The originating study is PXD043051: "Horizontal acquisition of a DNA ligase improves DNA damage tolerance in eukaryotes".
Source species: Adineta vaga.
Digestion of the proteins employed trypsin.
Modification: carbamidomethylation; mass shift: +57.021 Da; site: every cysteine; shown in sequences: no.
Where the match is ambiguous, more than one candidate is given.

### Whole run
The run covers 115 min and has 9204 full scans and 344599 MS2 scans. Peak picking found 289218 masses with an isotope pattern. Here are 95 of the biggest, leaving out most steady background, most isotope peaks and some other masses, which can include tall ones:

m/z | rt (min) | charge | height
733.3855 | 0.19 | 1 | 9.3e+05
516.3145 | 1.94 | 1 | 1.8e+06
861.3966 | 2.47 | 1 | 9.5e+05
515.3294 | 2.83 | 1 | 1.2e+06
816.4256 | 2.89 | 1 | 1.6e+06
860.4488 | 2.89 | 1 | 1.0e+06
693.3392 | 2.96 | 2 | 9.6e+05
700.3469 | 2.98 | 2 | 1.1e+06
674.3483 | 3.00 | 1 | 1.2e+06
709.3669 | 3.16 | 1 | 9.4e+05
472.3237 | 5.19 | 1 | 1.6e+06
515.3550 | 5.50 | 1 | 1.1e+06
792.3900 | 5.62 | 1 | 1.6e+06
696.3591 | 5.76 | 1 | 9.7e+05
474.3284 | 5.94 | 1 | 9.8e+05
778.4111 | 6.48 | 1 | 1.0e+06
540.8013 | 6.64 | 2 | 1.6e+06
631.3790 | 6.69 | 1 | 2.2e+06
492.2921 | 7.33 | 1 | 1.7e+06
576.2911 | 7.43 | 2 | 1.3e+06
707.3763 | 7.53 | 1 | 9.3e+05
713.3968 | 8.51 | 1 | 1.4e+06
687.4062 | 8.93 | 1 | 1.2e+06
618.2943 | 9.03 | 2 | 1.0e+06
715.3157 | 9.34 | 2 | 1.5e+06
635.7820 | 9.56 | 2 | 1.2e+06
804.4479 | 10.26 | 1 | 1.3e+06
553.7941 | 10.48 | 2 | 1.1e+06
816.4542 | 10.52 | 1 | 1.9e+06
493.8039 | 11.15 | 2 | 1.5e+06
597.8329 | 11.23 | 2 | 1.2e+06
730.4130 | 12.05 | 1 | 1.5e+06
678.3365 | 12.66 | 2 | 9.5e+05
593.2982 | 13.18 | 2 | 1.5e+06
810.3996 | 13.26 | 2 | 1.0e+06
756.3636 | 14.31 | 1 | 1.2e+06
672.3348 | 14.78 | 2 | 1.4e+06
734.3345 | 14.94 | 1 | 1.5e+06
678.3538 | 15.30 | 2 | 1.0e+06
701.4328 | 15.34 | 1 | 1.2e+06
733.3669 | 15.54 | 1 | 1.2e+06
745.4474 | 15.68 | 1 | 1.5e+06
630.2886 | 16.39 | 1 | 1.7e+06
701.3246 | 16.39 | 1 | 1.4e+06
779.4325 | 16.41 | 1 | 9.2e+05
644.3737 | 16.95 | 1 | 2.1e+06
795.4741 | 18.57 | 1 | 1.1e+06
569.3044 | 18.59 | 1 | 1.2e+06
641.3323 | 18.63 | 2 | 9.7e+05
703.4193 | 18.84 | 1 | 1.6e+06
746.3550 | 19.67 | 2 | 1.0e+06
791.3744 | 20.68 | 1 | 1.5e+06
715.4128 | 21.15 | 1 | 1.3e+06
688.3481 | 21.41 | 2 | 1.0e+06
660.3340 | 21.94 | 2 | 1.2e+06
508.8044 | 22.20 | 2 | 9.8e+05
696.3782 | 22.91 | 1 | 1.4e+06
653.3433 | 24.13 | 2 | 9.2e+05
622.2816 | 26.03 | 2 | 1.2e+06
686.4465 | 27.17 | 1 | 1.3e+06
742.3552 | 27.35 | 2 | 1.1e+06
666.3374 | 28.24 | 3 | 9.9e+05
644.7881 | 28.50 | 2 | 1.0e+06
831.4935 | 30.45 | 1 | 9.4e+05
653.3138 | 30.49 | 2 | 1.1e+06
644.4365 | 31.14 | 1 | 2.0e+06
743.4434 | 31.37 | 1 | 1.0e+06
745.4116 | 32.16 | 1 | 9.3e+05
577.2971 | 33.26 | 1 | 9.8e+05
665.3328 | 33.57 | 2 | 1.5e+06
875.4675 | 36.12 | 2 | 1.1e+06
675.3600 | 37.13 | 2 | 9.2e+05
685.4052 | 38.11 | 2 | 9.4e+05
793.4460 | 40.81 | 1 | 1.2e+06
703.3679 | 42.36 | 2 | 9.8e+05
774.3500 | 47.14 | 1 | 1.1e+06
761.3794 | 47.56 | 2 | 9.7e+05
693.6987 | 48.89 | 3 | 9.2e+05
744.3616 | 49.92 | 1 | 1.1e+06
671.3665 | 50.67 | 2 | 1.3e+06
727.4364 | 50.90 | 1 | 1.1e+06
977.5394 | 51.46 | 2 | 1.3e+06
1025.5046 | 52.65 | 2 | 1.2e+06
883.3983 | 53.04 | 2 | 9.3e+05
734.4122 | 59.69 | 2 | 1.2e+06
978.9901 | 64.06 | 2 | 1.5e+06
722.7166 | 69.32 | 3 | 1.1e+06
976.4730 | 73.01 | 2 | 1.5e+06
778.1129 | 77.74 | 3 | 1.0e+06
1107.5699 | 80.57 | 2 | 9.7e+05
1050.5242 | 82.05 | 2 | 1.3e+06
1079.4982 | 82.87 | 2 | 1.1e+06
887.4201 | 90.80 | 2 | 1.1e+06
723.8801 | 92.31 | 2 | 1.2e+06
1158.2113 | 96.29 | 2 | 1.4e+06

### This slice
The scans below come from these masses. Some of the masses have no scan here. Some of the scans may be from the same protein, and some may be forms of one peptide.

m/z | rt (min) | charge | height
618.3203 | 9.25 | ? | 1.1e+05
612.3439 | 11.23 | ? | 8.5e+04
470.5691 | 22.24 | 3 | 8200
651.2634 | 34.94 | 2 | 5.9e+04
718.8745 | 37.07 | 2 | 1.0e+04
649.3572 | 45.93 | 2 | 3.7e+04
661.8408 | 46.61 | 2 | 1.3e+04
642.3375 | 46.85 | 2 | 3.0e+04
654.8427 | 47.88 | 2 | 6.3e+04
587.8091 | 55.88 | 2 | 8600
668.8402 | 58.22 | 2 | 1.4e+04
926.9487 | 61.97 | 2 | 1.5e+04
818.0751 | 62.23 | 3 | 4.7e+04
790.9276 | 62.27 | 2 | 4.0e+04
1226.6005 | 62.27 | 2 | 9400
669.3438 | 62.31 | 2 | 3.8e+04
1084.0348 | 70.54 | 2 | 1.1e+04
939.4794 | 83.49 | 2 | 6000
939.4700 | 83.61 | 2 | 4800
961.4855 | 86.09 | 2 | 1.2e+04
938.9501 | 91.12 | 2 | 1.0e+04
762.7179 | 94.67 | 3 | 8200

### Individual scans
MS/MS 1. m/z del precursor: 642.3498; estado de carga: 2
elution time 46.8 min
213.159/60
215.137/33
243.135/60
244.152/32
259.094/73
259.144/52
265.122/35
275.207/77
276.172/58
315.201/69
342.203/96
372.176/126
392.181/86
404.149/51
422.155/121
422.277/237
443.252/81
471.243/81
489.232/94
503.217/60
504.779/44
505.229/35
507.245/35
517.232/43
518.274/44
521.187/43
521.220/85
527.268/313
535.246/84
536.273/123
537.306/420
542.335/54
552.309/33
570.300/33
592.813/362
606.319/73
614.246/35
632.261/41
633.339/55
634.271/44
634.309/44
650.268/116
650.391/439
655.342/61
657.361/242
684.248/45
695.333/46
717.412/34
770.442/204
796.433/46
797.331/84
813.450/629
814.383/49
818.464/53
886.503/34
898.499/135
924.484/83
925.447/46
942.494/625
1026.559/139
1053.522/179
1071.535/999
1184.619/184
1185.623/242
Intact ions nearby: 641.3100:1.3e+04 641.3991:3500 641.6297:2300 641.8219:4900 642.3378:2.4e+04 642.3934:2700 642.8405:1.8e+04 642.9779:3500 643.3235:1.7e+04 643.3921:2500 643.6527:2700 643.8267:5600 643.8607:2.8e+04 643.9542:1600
Proposed sequence: VLEEYIDFKK (99%)
Source protein: pyruvate carboxylase (EDS130_LOCUS30276, A0A815D923, Adineta ricciae)
Fragment assignments:
| m/z | ion |
|---|---|
| 275.207 | y2 |
| 422.277 | y3 |
| 537.306 | y4 |
| 650.391 | y5 |
| 813.450 | y6 |
| 942.494 | y7 |
| 1071.535 | y8 |
| 536.273 | y8++ |
| 1184.619 | y9 |
| 592.813 | y9++ |
| 213.159 | b2 |
| 342.203 | b3 |
| 471.243 | b4 |
| 634.309 | b5 |
| 796.433 | y6-NH3 |
| 924.484 | y7-H2O |
| 1053.522 | y8-H2O |
| 527.268 | y8-H2O++ |
| 443.252 | a4 |
| 633.339 | precursor-H2O++ |
| 215.137 | internal-LE-CO |
| 243.135 | internal-LE |
| 259.094 | internal-EE |
| 276.172 | internal-FK |
| 372.176 | internal-LEE |
| 392.181 | internal-YID |
| 422.155 | internal-EEY |
| 1185.623 | y9 M+1 |

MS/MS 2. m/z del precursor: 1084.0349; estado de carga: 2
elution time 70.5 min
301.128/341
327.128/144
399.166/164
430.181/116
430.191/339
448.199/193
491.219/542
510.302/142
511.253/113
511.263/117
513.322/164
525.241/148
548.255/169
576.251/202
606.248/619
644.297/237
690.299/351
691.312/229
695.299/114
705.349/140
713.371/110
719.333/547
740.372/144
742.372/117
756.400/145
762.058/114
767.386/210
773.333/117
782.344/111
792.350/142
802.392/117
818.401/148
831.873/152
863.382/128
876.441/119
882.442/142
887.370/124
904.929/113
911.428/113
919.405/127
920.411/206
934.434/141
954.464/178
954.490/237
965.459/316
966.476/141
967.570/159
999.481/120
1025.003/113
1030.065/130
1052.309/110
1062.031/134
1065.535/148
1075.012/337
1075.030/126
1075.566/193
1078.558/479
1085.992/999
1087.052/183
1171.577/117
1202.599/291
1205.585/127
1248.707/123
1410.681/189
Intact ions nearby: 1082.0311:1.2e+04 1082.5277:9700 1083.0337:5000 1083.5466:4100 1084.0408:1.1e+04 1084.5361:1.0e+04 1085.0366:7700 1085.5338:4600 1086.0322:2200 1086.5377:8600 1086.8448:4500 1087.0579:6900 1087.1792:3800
Proposed sequence: HYFQNTQAIVYVIDANDR (90%)
Source protein: ADP-ribosylation factor (EDS130_LOCUS16230, A0A814IX56, Adineta ricciae)
Fragment assignments:
| m/z | ion |
|---|---|
| 802.392 | y7 |
| 965.459 | y8 |
| 301.128 | b2 |
| 448.199 | b3 |
| 576.251 | b4 |
| 690.299 | b5 |
| 919.405 | b7 |
| 1202.599 | b10 |
| 882.442 | b15++ |
| 430.191 | b3-H2O |
| 773.333 | b6-H2O |
| 1075.030 | precursor-H2O++ |

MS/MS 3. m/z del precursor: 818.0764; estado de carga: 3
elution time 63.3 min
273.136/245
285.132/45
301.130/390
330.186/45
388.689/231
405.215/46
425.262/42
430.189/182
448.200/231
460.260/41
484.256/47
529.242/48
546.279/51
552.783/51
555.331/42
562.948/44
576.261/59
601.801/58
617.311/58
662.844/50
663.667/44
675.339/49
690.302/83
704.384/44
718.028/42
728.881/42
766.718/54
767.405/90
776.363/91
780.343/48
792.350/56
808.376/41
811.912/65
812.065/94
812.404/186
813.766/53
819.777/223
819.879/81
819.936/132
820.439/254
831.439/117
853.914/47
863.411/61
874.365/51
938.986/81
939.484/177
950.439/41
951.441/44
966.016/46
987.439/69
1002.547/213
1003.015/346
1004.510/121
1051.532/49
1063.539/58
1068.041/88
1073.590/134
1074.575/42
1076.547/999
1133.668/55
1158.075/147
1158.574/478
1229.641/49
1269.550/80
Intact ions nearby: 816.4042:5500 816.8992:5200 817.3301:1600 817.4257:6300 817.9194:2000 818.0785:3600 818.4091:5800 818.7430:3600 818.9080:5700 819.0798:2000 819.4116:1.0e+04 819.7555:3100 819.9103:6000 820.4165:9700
Against scan 2, this peptide measures about 285.15 Da heavier. The peaks in common include scan 2's b2, b3, b4 and b5.
Proposed sequence: HYFQNTQAIVYVIDANDRER (99%)
Source protein: ADP-ribosylation factor (EDS130_LOCUS16230, A0A814IX56, Adineta ricciae)
Fragment assignments:
| m/z | ion |
|---|---|
| 460.260 | y3 |
| 675.339 | y11++ |
| 767.405 | y13++ |
| 831.439 | y14++ |
| 938.986 | y16++ |
| 1003.015 | y17++ |
| 1076.547 | y18++ |
| 718.028 | y18+++ |
| 1158.075 | y19++ |
| 301.130 | b2 |
| 448.200 | b3 |
| 576.261 | b4 |
| 690.302 | b5 |
| 601.801 | b10++ |
| 1068.041 | y18-NH3++ |
| 430.189 | b3-H2O |
| 273.136 | a2 |
| 812.065 | precursor-H2O+++ |
| 812.404 | precursor-NH3+++ |
| 939.484 | y16++ M+1 |

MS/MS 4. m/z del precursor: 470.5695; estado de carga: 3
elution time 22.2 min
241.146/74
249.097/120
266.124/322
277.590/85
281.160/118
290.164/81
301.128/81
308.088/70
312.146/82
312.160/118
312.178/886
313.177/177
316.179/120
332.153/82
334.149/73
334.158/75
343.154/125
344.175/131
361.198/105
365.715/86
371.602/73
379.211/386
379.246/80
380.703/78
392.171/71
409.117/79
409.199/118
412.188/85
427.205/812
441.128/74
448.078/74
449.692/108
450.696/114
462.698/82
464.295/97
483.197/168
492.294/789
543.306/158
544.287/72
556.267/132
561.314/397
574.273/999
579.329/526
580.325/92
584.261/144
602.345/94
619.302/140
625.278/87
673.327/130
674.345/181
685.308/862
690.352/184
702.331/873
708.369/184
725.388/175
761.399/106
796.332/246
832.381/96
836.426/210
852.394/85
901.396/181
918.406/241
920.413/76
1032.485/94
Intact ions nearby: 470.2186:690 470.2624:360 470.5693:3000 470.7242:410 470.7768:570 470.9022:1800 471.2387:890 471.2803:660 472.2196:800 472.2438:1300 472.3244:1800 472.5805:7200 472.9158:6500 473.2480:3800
Proposed sequence: HQLLSEQFDHR (99%)
Source protein: ADP-ribosylation factor (EDS130_LOCUS16230, A0A814IX56, Adineta ricciae)
Fragment assignments:
| m/z | ion |
|---|---|
| 312.178 | y2 |
| 427.205 | y3 |
| 574.273 | y4 |
| 702.331 | y5 |
| 918.406 | y7 |
| 266.124 | b2 |
| 379.211 | b3 |
| 492.294 | b4 |
| 579.329 | b5 |
| 290.164 | b5++ |
| 708.369 | b6 |
| 836.426 | b7 |
| 409.199 | y3-H2O |
| 556.267 | y4-H2O |
| 685.308 | y5-NH3 |
| 343.154 | y5-NH3++ |
| 249.097 | b2-NH3 |
| 361.198 | b3-H2O |
| 561.314 | b5-H2O |
| 281.160 | b5-H2O++ |
| 690.352 | b6-H2O |
| 464.295 | a4 |

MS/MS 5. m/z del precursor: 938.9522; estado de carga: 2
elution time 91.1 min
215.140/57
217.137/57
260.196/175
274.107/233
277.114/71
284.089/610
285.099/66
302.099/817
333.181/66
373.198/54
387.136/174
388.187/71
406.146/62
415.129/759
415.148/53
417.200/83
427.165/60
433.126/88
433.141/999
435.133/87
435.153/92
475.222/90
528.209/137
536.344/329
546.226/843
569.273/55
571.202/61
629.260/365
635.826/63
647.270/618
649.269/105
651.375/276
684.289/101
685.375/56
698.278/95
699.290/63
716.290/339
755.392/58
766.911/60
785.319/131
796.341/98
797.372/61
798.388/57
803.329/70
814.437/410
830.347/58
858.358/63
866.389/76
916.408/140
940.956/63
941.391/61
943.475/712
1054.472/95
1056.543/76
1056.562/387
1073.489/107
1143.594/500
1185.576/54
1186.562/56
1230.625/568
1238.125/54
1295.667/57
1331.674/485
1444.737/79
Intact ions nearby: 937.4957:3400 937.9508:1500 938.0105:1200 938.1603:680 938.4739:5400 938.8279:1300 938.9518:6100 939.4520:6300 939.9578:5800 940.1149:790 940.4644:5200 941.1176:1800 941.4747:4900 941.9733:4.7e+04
Proposed sequence: [Acetyl]-GDSMITSSIEYDYLIK (99%)
Source protein: CBS domain-containing protein (EDS130_LOCUS267, A0A813MMA7, Adineta ricciae)
Fragment assignments:
| m/z | ion |
|---|---|
| 260.196 | y2 |
| 536.344 | y4 |
| 651.375 | y5 |
| 814.437 | y6 |
| 943.475 | y7 |
| 1056.562 | y8 |
| 1143.594 | y9 |
| 1230.625 | y10 |
| 1331.674 | y11 |
| 302.099 | b3 |
| 433.141 | b4 |
| 546.226 | b5 |
| 647.270 | b6 |
| 284.089 | b3-H2O |
| 415.129 | b4-H2O |
| 528.209 | b5-H2O |
| 629.260 | b6-H2O |
| 716.290 | b7-H2O |
| 803.329 | b8-H2O |
| 916.408 | b9-H2O |
| 274.107 | a3 |
| 215.140 | internal-IT |
| 417.200 | internal-SSIE |
| 571.202 | internal-EYDY |

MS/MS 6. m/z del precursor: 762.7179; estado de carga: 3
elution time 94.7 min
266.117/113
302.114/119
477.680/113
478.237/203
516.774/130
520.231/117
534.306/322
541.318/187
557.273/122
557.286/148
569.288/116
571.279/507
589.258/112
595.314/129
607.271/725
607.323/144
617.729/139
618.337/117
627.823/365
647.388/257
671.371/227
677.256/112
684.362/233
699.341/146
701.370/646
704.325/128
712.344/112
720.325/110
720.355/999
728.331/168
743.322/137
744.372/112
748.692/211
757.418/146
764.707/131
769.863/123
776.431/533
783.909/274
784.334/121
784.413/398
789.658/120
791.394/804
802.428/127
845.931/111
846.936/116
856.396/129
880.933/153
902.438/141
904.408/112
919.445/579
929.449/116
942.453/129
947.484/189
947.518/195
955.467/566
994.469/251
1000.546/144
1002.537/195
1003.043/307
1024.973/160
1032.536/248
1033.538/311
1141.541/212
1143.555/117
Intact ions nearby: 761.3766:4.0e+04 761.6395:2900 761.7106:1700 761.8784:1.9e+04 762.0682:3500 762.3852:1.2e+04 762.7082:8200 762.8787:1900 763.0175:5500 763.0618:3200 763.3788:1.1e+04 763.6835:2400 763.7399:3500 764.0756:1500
Proposed sequence: no reliable match

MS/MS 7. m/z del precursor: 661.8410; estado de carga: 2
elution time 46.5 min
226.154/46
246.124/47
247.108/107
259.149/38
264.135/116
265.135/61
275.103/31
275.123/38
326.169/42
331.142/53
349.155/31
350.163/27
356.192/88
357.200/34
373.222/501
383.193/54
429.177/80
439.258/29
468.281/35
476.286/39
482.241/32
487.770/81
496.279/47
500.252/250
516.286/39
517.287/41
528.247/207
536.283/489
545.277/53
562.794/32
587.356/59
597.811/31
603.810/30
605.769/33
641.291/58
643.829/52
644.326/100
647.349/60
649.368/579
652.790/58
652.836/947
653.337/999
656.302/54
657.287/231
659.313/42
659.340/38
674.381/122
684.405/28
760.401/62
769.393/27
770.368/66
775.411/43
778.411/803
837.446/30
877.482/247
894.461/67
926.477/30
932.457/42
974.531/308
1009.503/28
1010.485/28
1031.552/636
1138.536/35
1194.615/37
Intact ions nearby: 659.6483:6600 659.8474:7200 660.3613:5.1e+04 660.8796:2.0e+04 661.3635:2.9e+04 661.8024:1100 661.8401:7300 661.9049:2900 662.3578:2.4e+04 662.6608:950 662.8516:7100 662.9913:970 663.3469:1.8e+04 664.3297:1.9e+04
Proposed sequence: none found

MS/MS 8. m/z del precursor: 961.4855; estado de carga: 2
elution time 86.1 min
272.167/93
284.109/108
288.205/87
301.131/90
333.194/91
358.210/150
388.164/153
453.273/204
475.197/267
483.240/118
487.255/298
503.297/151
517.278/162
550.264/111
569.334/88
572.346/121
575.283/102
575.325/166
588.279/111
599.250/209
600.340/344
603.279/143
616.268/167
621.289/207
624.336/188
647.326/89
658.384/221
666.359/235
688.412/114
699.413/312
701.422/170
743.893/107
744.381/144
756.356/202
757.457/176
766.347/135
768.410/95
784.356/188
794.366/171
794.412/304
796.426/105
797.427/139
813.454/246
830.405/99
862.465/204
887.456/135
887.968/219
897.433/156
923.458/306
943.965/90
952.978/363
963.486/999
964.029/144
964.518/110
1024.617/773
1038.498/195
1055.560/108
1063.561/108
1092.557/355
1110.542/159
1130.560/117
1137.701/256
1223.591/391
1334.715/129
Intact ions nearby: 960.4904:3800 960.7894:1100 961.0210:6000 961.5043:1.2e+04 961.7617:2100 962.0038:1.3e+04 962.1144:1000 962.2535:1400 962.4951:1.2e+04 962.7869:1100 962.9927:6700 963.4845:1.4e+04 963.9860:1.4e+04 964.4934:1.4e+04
Proposed sequence: WNSLDTLETSSILEWK (99%)
Source protein: a variant or close relative of CBS domain-containing protein (EDS130_LOCUS267, A0A813MMA7, Adineta ricciae)
Fragment assignments:
| m/z | ion |
|---|---|
| 333.194 | y2 |
| 575.325 | y4 |
| 688.412 | y5 |
| 862.465 | y7 |
| 1092.557 | y9 |
| 301.131 | b2 |
| 388.164 | b3 |
| 616.268 | b5 |
| 830.405 | b7 |
| 483.240 | b4-H2O |
| 599.250 | b5-NH3 |
| 588.279 | a5 |
| 952.978 | precursor-NH3++ |
Probably co-isolated: AYDGTLYLPGIVGLNNIK (2+, m/z 961.03): b6 621.289, y7 757.457, b7 784.356, b8 897.433, y10 1024.617, y11 1137.701

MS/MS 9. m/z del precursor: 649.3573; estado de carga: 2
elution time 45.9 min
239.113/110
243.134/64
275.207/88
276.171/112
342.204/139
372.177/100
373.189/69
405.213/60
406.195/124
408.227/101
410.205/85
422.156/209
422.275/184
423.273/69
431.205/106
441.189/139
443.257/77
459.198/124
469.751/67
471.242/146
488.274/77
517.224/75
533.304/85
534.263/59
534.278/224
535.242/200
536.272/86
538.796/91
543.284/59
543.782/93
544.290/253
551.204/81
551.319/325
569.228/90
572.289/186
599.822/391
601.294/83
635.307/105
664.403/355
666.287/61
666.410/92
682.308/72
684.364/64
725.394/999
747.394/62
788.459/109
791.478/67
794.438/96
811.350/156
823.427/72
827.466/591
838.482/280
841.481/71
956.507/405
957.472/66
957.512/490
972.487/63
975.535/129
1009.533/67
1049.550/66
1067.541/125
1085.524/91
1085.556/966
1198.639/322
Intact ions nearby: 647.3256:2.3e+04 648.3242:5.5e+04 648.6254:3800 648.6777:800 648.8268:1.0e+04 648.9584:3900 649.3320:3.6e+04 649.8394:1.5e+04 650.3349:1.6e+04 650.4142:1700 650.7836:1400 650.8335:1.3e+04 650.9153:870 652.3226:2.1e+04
Proposed sequence: none found

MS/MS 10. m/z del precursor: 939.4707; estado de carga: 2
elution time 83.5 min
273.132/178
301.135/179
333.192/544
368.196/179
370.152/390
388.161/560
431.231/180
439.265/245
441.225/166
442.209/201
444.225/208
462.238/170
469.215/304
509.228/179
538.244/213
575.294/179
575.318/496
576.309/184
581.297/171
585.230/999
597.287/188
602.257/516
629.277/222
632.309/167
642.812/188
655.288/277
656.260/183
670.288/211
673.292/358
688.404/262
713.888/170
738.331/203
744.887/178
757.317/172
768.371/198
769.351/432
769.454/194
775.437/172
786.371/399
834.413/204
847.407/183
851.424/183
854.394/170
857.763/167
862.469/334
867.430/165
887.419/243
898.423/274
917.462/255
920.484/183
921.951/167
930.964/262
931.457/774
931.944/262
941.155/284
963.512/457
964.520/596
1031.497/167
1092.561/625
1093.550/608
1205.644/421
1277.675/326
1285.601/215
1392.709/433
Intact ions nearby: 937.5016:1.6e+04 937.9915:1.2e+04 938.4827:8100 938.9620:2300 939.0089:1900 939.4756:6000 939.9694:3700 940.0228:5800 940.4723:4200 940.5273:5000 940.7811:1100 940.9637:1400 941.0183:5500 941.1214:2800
Proposed sequence: WNSVEALESSSILEWK (99%)
Source protein: a variant or close relative of CBS domain-containing protein (EDS130_LOCUS267, A0A813MMA7, Adineta ricciae)
Fragment assignments:
| m/z | ion |
|---|---|
| 333.192 | y2 |
| 462.238 | y3 |
| 575.318 | y4 |
| 688.404 | y5 |
| 775.437 | y6 |
| 862.469 | y7 |
| 301.135 | b2 |
| 388.161 | b3 |
| 444.225 | y3-H2O |
| 370.152 | b3-H2O |
| 469.215 | b4-H2O |
| 670.288 | b6-NH3 |
| 1285.601 | b12-H2O |
| 273.132 | a2 |
| 930.964 | precursor-NH3++ |

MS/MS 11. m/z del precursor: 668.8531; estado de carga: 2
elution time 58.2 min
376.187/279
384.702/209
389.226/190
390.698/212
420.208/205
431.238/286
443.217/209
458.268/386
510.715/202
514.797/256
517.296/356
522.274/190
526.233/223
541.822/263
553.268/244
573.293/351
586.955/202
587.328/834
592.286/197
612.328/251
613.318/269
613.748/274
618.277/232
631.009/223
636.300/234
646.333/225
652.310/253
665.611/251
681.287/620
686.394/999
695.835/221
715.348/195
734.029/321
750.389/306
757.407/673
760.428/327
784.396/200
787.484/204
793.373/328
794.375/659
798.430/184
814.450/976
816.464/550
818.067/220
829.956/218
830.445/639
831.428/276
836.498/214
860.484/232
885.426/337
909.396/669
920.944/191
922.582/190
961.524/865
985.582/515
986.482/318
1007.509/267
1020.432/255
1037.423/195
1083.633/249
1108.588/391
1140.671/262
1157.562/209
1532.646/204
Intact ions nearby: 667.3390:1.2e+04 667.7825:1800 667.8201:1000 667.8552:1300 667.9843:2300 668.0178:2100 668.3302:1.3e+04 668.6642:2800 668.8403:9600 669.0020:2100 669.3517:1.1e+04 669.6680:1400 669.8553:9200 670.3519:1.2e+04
Proposed sequence: EVFFQVNGQLR (99%)
Source protein: pyruvate carboxylase (EDS130_LOCUS30276, A0A815D923, Adineta ricciae)
Fragment assignments:
| m/z | ion |
|---|---|
| 587.328 | y5 |
| 686.394 | y6 |
| 814.450 | y7 |
| 961.524 | y8 |
| 1108.588 | y9 |
| 376.187 | b3 |
| 750.389 | b6 |
| 522.274 | internal-VFFQ |

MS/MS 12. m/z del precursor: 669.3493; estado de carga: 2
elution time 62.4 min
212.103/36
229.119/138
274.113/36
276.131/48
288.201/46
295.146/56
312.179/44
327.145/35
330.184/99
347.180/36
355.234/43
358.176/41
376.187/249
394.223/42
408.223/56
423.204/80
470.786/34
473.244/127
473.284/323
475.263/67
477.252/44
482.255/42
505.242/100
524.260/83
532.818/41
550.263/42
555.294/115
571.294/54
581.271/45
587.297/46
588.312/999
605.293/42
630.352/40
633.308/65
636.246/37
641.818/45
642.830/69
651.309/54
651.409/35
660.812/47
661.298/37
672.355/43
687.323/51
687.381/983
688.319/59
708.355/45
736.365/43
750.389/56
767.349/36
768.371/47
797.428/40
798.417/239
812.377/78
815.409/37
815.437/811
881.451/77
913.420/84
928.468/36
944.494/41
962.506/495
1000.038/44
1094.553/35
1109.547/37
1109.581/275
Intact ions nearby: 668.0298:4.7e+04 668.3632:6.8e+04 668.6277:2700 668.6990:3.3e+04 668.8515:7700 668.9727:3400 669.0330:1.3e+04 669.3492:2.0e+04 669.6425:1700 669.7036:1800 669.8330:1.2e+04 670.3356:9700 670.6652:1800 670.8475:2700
Against scan 11, the neutral mass is about 0.99 Da heavier. The peaks in common include scan 11's b3 and b6. Moved by the same mass: scan 11's y5 to 588.312, y6 to 687.381, y7 to 815.437, y8 to 962.506, y9 to 1109.581.
Proposed sequence: EVFFQVN[Deamidated]GQLR (99%)
Source protein: pyruvate carboxylase (EDS130_LOCUS30276, A0A815D923, Adineta ricciae)
Fragment assignments:
| m/z | ion |
|---|---|
| 288.201 | y2 |
| 473.284 | y4 |
| 588.312 | y5 |
| 687.381 | y6 |
| 815.437 | y7 |
| 408.223 | y7++ |
| 962.506 | y8 |
| 1109.581 | y9 |
| 555.294 | y9++ |
| 229.119 | b2 |
| 376.187 | b3 |
| 651.309 | b5 |
| 750.389 | b6 |
| 798.417 | y7-NH3 |
| 473.244 | y8-NH3++ |
| 358.176 | b3-H2O |
| 505.242 | b4-H2O |
| 633.308 | b5-H2O |
| 295.146 | internal-FF |
| 423.204 | internal-FFQ |

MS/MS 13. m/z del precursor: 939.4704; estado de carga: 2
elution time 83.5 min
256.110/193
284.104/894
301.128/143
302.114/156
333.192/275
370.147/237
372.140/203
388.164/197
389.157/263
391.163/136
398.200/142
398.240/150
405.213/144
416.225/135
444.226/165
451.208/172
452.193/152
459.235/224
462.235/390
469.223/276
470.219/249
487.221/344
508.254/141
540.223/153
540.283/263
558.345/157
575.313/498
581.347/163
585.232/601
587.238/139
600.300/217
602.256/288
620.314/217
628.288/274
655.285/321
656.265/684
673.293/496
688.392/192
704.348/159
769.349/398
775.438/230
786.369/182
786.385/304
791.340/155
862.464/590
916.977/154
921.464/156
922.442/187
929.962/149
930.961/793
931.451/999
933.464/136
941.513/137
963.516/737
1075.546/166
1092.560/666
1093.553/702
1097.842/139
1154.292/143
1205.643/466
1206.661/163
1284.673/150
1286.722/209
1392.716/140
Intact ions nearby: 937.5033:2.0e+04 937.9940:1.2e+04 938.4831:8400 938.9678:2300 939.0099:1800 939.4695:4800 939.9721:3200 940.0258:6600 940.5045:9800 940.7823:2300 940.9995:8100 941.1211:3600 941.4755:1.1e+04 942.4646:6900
Same precursor as scan 10 and at about the same time. The peaks in common include that scan's b2, b3, y2, y3, y4, y5, y6 and y7.
Proposed sequence: WNSVEALESSSILEWK (99%)
Source protein: a variant or close relative of CBS domain-containing protein (EDS130_LOCUS267, A0A813MMA7, Adineta ricciae)
Fragment assignments:
| m/z | ion |
|---|---|
| 333.192 | y2 |
| 462.235 | y3 |
| 575.313 | y4 |
| 688.392 | y5 |
| 775.438 | y6 |
| 862.464 | y7 |
| 301.128 | b2 |
| 388.164 | b3 |
| 487.221 | b4 |
| 444.226 | y3-H2O |
| 284.104 | b2-NH3 |
| 370.147 | b3-H2O |
| 469.223 | b4-H2O |
| 459.235 | a4 |
| 930.961 | precursor-NH3++ |

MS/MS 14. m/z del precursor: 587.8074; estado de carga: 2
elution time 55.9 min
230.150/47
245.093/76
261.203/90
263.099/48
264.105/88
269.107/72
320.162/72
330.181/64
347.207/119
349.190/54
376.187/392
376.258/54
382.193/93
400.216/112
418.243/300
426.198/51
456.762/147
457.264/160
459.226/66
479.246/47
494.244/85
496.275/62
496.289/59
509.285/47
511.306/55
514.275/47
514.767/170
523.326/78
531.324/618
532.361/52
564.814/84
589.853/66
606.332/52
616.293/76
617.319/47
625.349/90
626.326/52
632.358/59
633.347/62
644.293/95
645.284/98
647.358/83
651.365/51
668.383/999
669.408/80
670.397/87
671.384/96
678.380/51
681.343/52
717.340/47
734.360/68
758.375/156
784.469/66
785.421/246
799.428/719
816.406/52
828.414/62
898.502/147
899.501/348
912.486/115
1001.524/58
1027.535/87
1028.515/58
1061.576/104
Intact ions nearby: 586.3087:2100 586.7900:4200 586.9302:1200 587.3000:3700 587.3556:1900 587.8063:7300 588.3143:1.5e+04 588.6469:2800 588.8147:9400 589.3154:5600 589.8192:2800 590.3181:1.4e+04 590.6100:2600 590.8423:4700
Proposed sequence: FDIMHLAATR (99%)
Source protein: CBS domain-containing protein (EDS130_LOCUS267, A0A813MMA7, Adineta ricciae)
Fragment assignments:
| m/z | ion |
|---|---|
| 347.207 | y3 |
| 418.243 | y4 |
| 531.324 | y5 |
| 668.383 | y6 |
| 799.428 | y7 |
| 400.216 | y7++ |
| 456.762 | y8++ |
| 1027.535 | y9 |
| 514.275 | y9++ |
| 263.099 | b2 |
| 376.187 | b3 |
| 644.293 | b5 |
| 828.414 | b7 |
| 330.181 | y3-NH3 |
| 651.365 | y6-NH3 |
| 245.093 | b2-H2O |
| 616.293 | a5 |
| 269.107 | internal-MH |
| 382.193 | internal-IMH |
| 457.264 | y8++ M+1 |

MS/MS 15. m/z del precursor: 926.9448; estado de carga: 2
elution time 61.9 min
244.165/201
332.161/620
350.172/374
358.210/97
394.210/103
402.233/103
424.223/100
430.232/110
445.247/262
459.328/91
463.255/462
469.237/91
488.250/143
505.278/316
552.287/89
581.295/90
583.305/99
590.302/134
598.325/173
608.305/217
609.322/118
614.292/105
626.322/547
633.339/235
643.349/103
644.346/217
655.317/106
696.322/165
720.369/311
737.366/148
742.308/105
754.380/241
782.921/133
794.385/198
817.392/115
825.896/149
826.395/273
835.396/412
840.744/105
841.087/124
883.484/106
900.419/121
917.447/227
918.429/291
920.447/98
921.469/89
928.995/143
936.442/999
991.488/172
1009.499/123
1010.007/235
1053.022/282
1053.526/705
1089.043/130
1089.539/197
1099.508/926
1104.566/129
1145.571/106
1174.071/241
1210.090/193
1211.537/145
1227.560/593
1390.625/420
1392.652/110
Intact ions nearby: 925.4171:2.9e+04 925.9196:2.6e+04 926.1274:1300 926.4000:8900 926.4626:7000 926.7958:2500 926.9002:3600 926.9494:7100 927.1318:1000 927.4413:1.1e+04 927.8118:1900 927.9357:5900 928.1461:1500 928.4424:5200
Proposed sequence: TTFLYQYTDSQFNPK (99%)
Source protein: CBS domain-containing protein (EDS130_LOCUS267, A0A813MMA7, Adineta ricciae)
Fragment assignments:
| m/z | ion |
|---|---|
| 244.165 | y2 |
| 358.210 | y3 |
| 505.278 | y4 |
| 633.339 | y5 |
| 720.369 | y6 |
| 835.396 | y7 |
| 936.442 | y8 |
| 1099.508 | y9 |
| 1227.560 | y10 |
| 614.292 | y10++ |
| 1390.625 | y11 |
| 825.896 | y13++ |
| 350.172 | b3 |
| 463.255 | b4 |
| 626.322 | b5 |
| 754.380 | b6 |
| 917.447 | b7 |
| 488.250 | y4-NH3 |
| 817.392 | y7-H2O |
| 332.161 | b3-H2O |
| 445.247 | b4-H2O |
| 608.305 | b5-H2O |
| 900.419 | b7-NH3 |
| 598.325 | a5 |
| 918.429 | precursor-NH3++ |
| 424.223 | internal-FLY |
| 552.287 | internal-FLYQ |
| 826.395 | y13++ M+1 |

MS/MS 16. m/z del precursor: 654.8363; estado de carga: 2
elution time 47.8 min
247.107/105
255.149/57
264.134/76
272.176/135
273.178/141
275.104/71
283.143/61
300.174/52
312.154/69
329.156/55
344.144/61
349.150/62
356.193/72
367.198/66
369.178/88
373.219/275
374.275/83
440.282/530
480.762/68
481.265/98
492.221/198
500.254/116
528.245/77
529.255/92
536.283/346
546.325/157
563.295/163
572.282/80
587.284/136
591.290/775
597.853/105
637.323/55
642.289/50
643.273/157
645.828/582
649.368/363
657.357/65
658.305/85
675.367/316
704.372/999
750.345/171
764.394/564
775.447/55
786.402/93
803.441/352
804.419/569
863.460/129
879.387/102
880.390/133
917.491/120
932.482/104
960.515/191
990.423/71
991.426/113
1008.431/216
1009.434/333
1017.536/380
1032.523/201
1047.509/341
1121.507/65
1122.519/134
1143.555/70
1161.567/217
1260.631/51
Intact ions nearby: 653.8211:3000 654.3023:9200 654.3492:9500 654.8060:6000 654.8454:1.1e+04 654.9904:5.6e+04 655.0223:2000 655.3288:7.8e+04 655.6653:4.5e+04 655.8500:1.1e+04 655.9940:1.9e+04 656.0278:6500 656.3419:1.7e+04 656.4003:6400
Proposed sequence: QYGPVDLYPTR (99%)
Source protein: pyruvate carboxylase (EDS130_LOCUS30276, A0A815D923, Adineta ricciae)
Fragment assignments:
| m/z | ion |
|---|---|
| 373.219 | y3 |
| 536.283 | y4 |
| 649.368 | y5 |
| 764.394 | y6 |
| 863.460 | y7 |
| 960.515 | y8 |
| 480.762 | y8++ |
| 1017.536 | y9 |
| 349.150 | b3 |
| 356.193 | y3-NH3 |
| 275.104 | b2-NH3 |
| 528.245 | b5-NH3 |
| 642.289 | b6-H2O |
| 643.273 | b6-NH3 |
| 264.134 | a2 |
| 645.828 | precursor-H2O++ |
| 312.154 | internal-PVD |
| 369.178 | internal-GPVD |
Probably co-isolated: RGDYVLVEDIEEGDKVK (3+, m/z 655.34): b3 329.156, y3 374.275, b4 492.221, y5 546.325, b5 591.290, y6 675.367, b6 704.372, b7 803.441, y8 917.491, b8 932.482, y9 1032.523, b9 1047.509, y10 1161.567, y11 1260.631

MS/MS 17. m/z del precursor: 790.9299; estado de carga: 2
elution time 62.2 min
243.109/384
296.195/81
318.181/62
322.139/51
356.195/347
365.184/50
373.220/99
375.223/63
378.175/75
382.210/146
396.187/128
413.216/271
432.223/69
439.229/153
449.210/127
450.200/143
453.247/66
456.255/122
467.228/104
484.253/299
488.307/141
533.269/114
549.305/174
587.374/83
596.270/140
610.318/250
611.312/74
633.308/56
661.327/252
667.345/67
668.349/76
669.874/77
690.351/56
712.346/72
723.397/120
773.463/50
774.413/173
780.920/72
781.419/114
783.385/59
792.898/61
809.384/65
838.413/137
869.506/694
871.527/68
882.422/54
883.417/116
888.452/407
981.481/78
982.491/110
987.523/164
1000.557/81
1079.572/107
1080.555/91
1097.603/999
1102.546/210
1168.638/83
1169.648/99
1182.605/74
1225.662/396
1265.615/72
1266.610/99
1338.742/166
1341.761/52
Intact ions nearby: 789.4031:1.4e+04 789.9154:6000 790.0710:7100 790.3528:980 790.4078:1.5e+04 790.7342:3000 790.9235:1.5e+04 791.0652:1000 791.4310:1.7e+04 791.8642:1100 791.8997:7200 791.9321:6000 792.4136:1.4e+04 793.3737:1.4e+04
Proposed sequence: NQIGAPMPGQVLDIK (50%); NQLGAPMPGQVLDIK (50%)
Source protein: pyruvate carboxylase (EDS130_LOCUS30276, A0A815D923, Adineta ricciae)
Fragment assignments (best match):
| m/z | ion |
|---|---|
| 375.223 | y3 |
| 488.307 | y4 |
| 587.374 | y5 |
| 869.506 | y8 |
| 1000.557 | y9 |
| 1097.603 | y10 |
| 549.305 | y10++ |
| 1168.638 | y11 |
| 1225.662 | y12 |
| 1338.742 | y13 |
| 669.874 | y13++ |
| 243.109 | b2 |
| 356.195 | b3 |
| 413.216 | b4 |
| 484.253 | b5 |
| 712.346 | b7 |
| 809.384 | b8 |
| 396.187 | b4-NH3 |
| 467.228 | b5-NH3 |
| 456.255 | a5 |
| 382.210 | internal-PGQV |
| 610.318 | internal-PGQVLD |
| 1169.648 | y11 M+1 |
Probably co-isolated: FGLYDVNLQTQER (2+, m/z 791.90): b3 318.181, y3 432.223, y4 533.269, b5 596.270, y5 661.327, y6 774.413, y7 888.452, y8 987.523, y9 1102.546, y10 1265.615

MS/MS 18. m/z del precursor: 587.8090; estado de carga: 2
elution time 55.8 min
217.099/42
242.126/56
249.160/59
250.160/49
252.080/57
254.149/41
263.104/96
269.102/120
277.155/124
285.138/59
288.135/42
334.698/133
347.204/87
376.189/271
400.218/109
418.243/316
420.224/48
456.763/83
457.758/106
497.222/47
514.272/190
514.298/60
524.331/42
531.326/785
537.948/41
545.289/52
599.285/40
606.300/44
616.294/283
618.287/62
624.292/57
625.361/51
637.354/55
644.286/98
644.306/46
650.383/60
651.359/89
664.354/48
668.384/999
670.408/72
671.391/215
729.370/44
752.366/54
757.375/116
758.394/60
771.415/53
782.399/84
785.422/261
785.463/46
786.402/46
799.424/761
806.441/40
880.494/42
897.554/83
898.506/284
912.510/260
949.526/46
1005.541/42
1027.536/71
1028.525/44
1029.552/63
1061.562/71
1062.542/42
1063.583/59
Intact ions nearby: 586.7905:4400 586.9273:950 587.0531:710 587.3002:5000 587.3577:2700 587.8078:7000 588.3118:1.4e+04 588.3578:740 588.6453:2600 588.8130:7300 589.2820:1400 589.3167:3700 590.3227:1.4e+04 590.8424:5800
The same precursor as scan 14 and at about the same time. Recurring here: that scan's y4, y5, y6, y7, y7++, y8++, y9 and y9++.
Proposed sequence: FDIMHLAATR (99%)
Source protein: CBS domain-containing protein (EDS130_LOCUS267, A0A813MMA7, Adineta ricciae)
Fragment assignments:
| m/z | ion |
|---|---|
| 347.204 | y3 |
| 418.243 | y4 |
| 531.326 | y5 |
| 668.384 | y6 |
| 334.698 | y6++ |
| 799.424 | y7 |
| 400.218 | y7++ |
| 912.510 | y8 |
| 456.763 | y8++ |
| 1027.536 | y9 |
| 514.272 | y9++ |
| 263.104 | b2 |
| 376.189 | b3 |
| 644.286 | b5 |
| 757.375 | b6 |
| 514.298 | y5-NH3 |
| 650.383 | y6-H2O |
| 651.359 | y6-NH3 |
| 782.399 | y7-NH3 |
| 616.294 | a5 |
| 497.222 | internal-DIMH |

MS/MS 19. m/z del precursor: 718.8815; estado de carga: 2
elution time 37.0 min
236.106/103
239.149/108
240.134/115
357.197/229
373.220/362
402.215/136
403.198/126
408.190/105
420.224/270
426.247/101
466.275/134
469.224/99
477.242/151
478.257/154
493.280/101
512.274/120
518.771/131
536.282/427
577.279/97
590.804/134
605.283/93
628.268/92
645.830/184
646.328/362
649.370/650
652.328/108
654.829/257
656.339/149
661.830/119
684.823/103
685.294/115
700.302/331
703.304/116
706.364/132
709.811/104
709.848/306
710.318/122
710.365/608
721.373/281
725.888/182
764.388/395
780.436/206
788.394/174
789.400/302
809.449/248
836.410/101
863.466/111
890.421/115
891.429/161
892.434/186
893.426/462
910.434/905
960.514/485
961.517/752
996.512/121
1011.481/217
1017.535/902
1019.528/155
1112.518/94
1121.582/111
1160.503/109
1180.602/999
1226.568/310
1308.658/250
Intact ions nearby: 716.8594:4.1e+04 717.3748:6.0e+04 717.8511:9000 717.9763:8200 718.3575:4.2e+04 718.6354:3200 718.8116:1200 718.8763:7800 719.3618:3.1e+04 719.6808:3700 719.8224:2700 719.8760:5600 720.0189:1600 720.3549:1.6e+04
Against scan 16, this peptide measures about 128.09 Da heavier. The peaks in common include that scan's y3, y4, y5, y6, y7, y8 and y9. Moved by the same mass: scan 16's b3 to 477.242 (b4 here).
Proposed sequence: KQYGPVDLYPTR (99%)
Source protein: pyruvate carboxylase (EDS130_LOCUS30276, A0A815D923, Adineta ricciae)
Fragment assignments:
| m/z | ion |
|---|---|
| 373.220 | y3 |
| 536.282 | y4 |
| 649.370 | y5 |
| 764.388 | y6 |
| 863.466 | y7 |
| 960.514 | y8 |
| 1017.535 | y9 |
| 1180.602 | y10 |
| 590.804 | y10++ |
| 1308.658 | y11 |
| 654.829 | y11++ |
| 420.224 | b3 |
| 477.242 | b4 |
| 788.394 | b7 |
| 645.830 | y11-H2O++ |
| 646.328 | y11-NH3++ |
| 239.149 | b2-H2O |
| 240.134 | b2-NH3 |
| 402.215 | b3-H2O |
| 403.198 | b3-NH3 |
| 656.339 | b6-NH3 |
| 710.365 | precursor-NH3++ |

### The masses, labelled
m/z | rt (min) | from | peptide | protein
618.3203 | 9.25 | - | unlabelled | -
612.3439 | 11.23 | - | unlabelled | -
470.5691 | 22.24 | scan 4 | HQLLSEQFDHR | ADP-ribosylation factor (A0A814IX56)
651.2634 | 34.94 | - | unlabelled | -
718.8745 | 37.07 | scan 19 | KQYGPVDLYPTR | pyruvate carboxylase (A0A815D923)
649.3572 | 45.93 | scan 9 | unlabelled | -
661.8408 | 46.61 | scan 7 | unlabelled | -
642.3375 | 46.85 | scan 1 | VLEEYIDFKK | pyruvate carboxylase (A0A815D923)
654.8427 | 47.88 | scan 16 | QYGPVDLYPTR | pyruvate carboxylase (A0A815D923)
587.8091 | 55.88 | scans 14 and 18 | FDIMHLAATR | CBS domain-containing protein (A0A813MMA7)
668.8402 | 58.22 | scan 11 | EVFFQVNGQLR | pyruvate carboxylase (A0A815D923)
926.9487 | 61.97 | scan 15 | TTFLYQYTDSQFNPK | CBS domain-containing protein (A0A813MMA7)
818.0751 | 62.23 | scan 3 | HYFQNTQAIVYVIDANDRER | ADP-ribosylation factor (A0A814IX56)
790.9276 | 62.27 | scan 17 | NQIGAPMPGQVLDIK (I or L uncertain) | pyruvate carboxylase (A0A815D923)
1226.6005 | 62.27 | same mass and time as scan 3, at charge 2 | HYFQNTQAIVYVIDANDRER | ADP-ribosylation factor (A0A814IX56)
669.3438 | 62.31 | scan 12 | EVFFQVN[Deamidated]GQLR | pyruvate carboxylase (A0A815D923)
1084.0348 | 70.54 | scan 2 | HYFQNTQAIVYVIDANDR | ADP-ribosylation factor (A0A814IX56)
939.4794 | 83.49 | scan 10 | WNSVEALESSSILEWK | a variant or close relative of CBS domain-containing protein (A0A813MMA7)
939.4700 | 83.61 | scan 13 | WNSVEALESSSILEWK | a variant or close relative of CBS domain-containing protein (A0A813MMA7)
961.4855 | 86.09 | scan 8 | WNSLDTLETSSILEWK | a variant or close relative of CBS domain-containing protein (A0A813MMA7)
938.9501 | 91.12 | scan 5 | [Acetyl]-GDSMITSSIEYDYLIK | CBS domain-containing protein (A0A813MMA7)
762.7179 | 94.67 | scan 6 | unlabelled | -

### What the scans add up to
- Scans 1, 11, 12, 16, 17 and 19: 5 peptides of pyruvate carboxylase (EDS130_LOCUS30276, A0A815D923, Adineta ricciae). These scans cover residues 1868-1888, 1928-1938 and 1963-1977 of its 2031 residues.
- Scans 2, 3 and 4: 3 peptides of ADP-ribosylation factor (EDS130_LOCUS16230, A0A814IX56, Adineta ricciae). These scans cover residues 80-99 and 227-237 of its 502 residues.
- Scans 5, 8, 10, 13, 14, 15 and 18: 5 peptides of CBS domain-containing protein (EDS130_LOCUS267, A0A813MMA7, Adineta ricciae) or of its close relatives.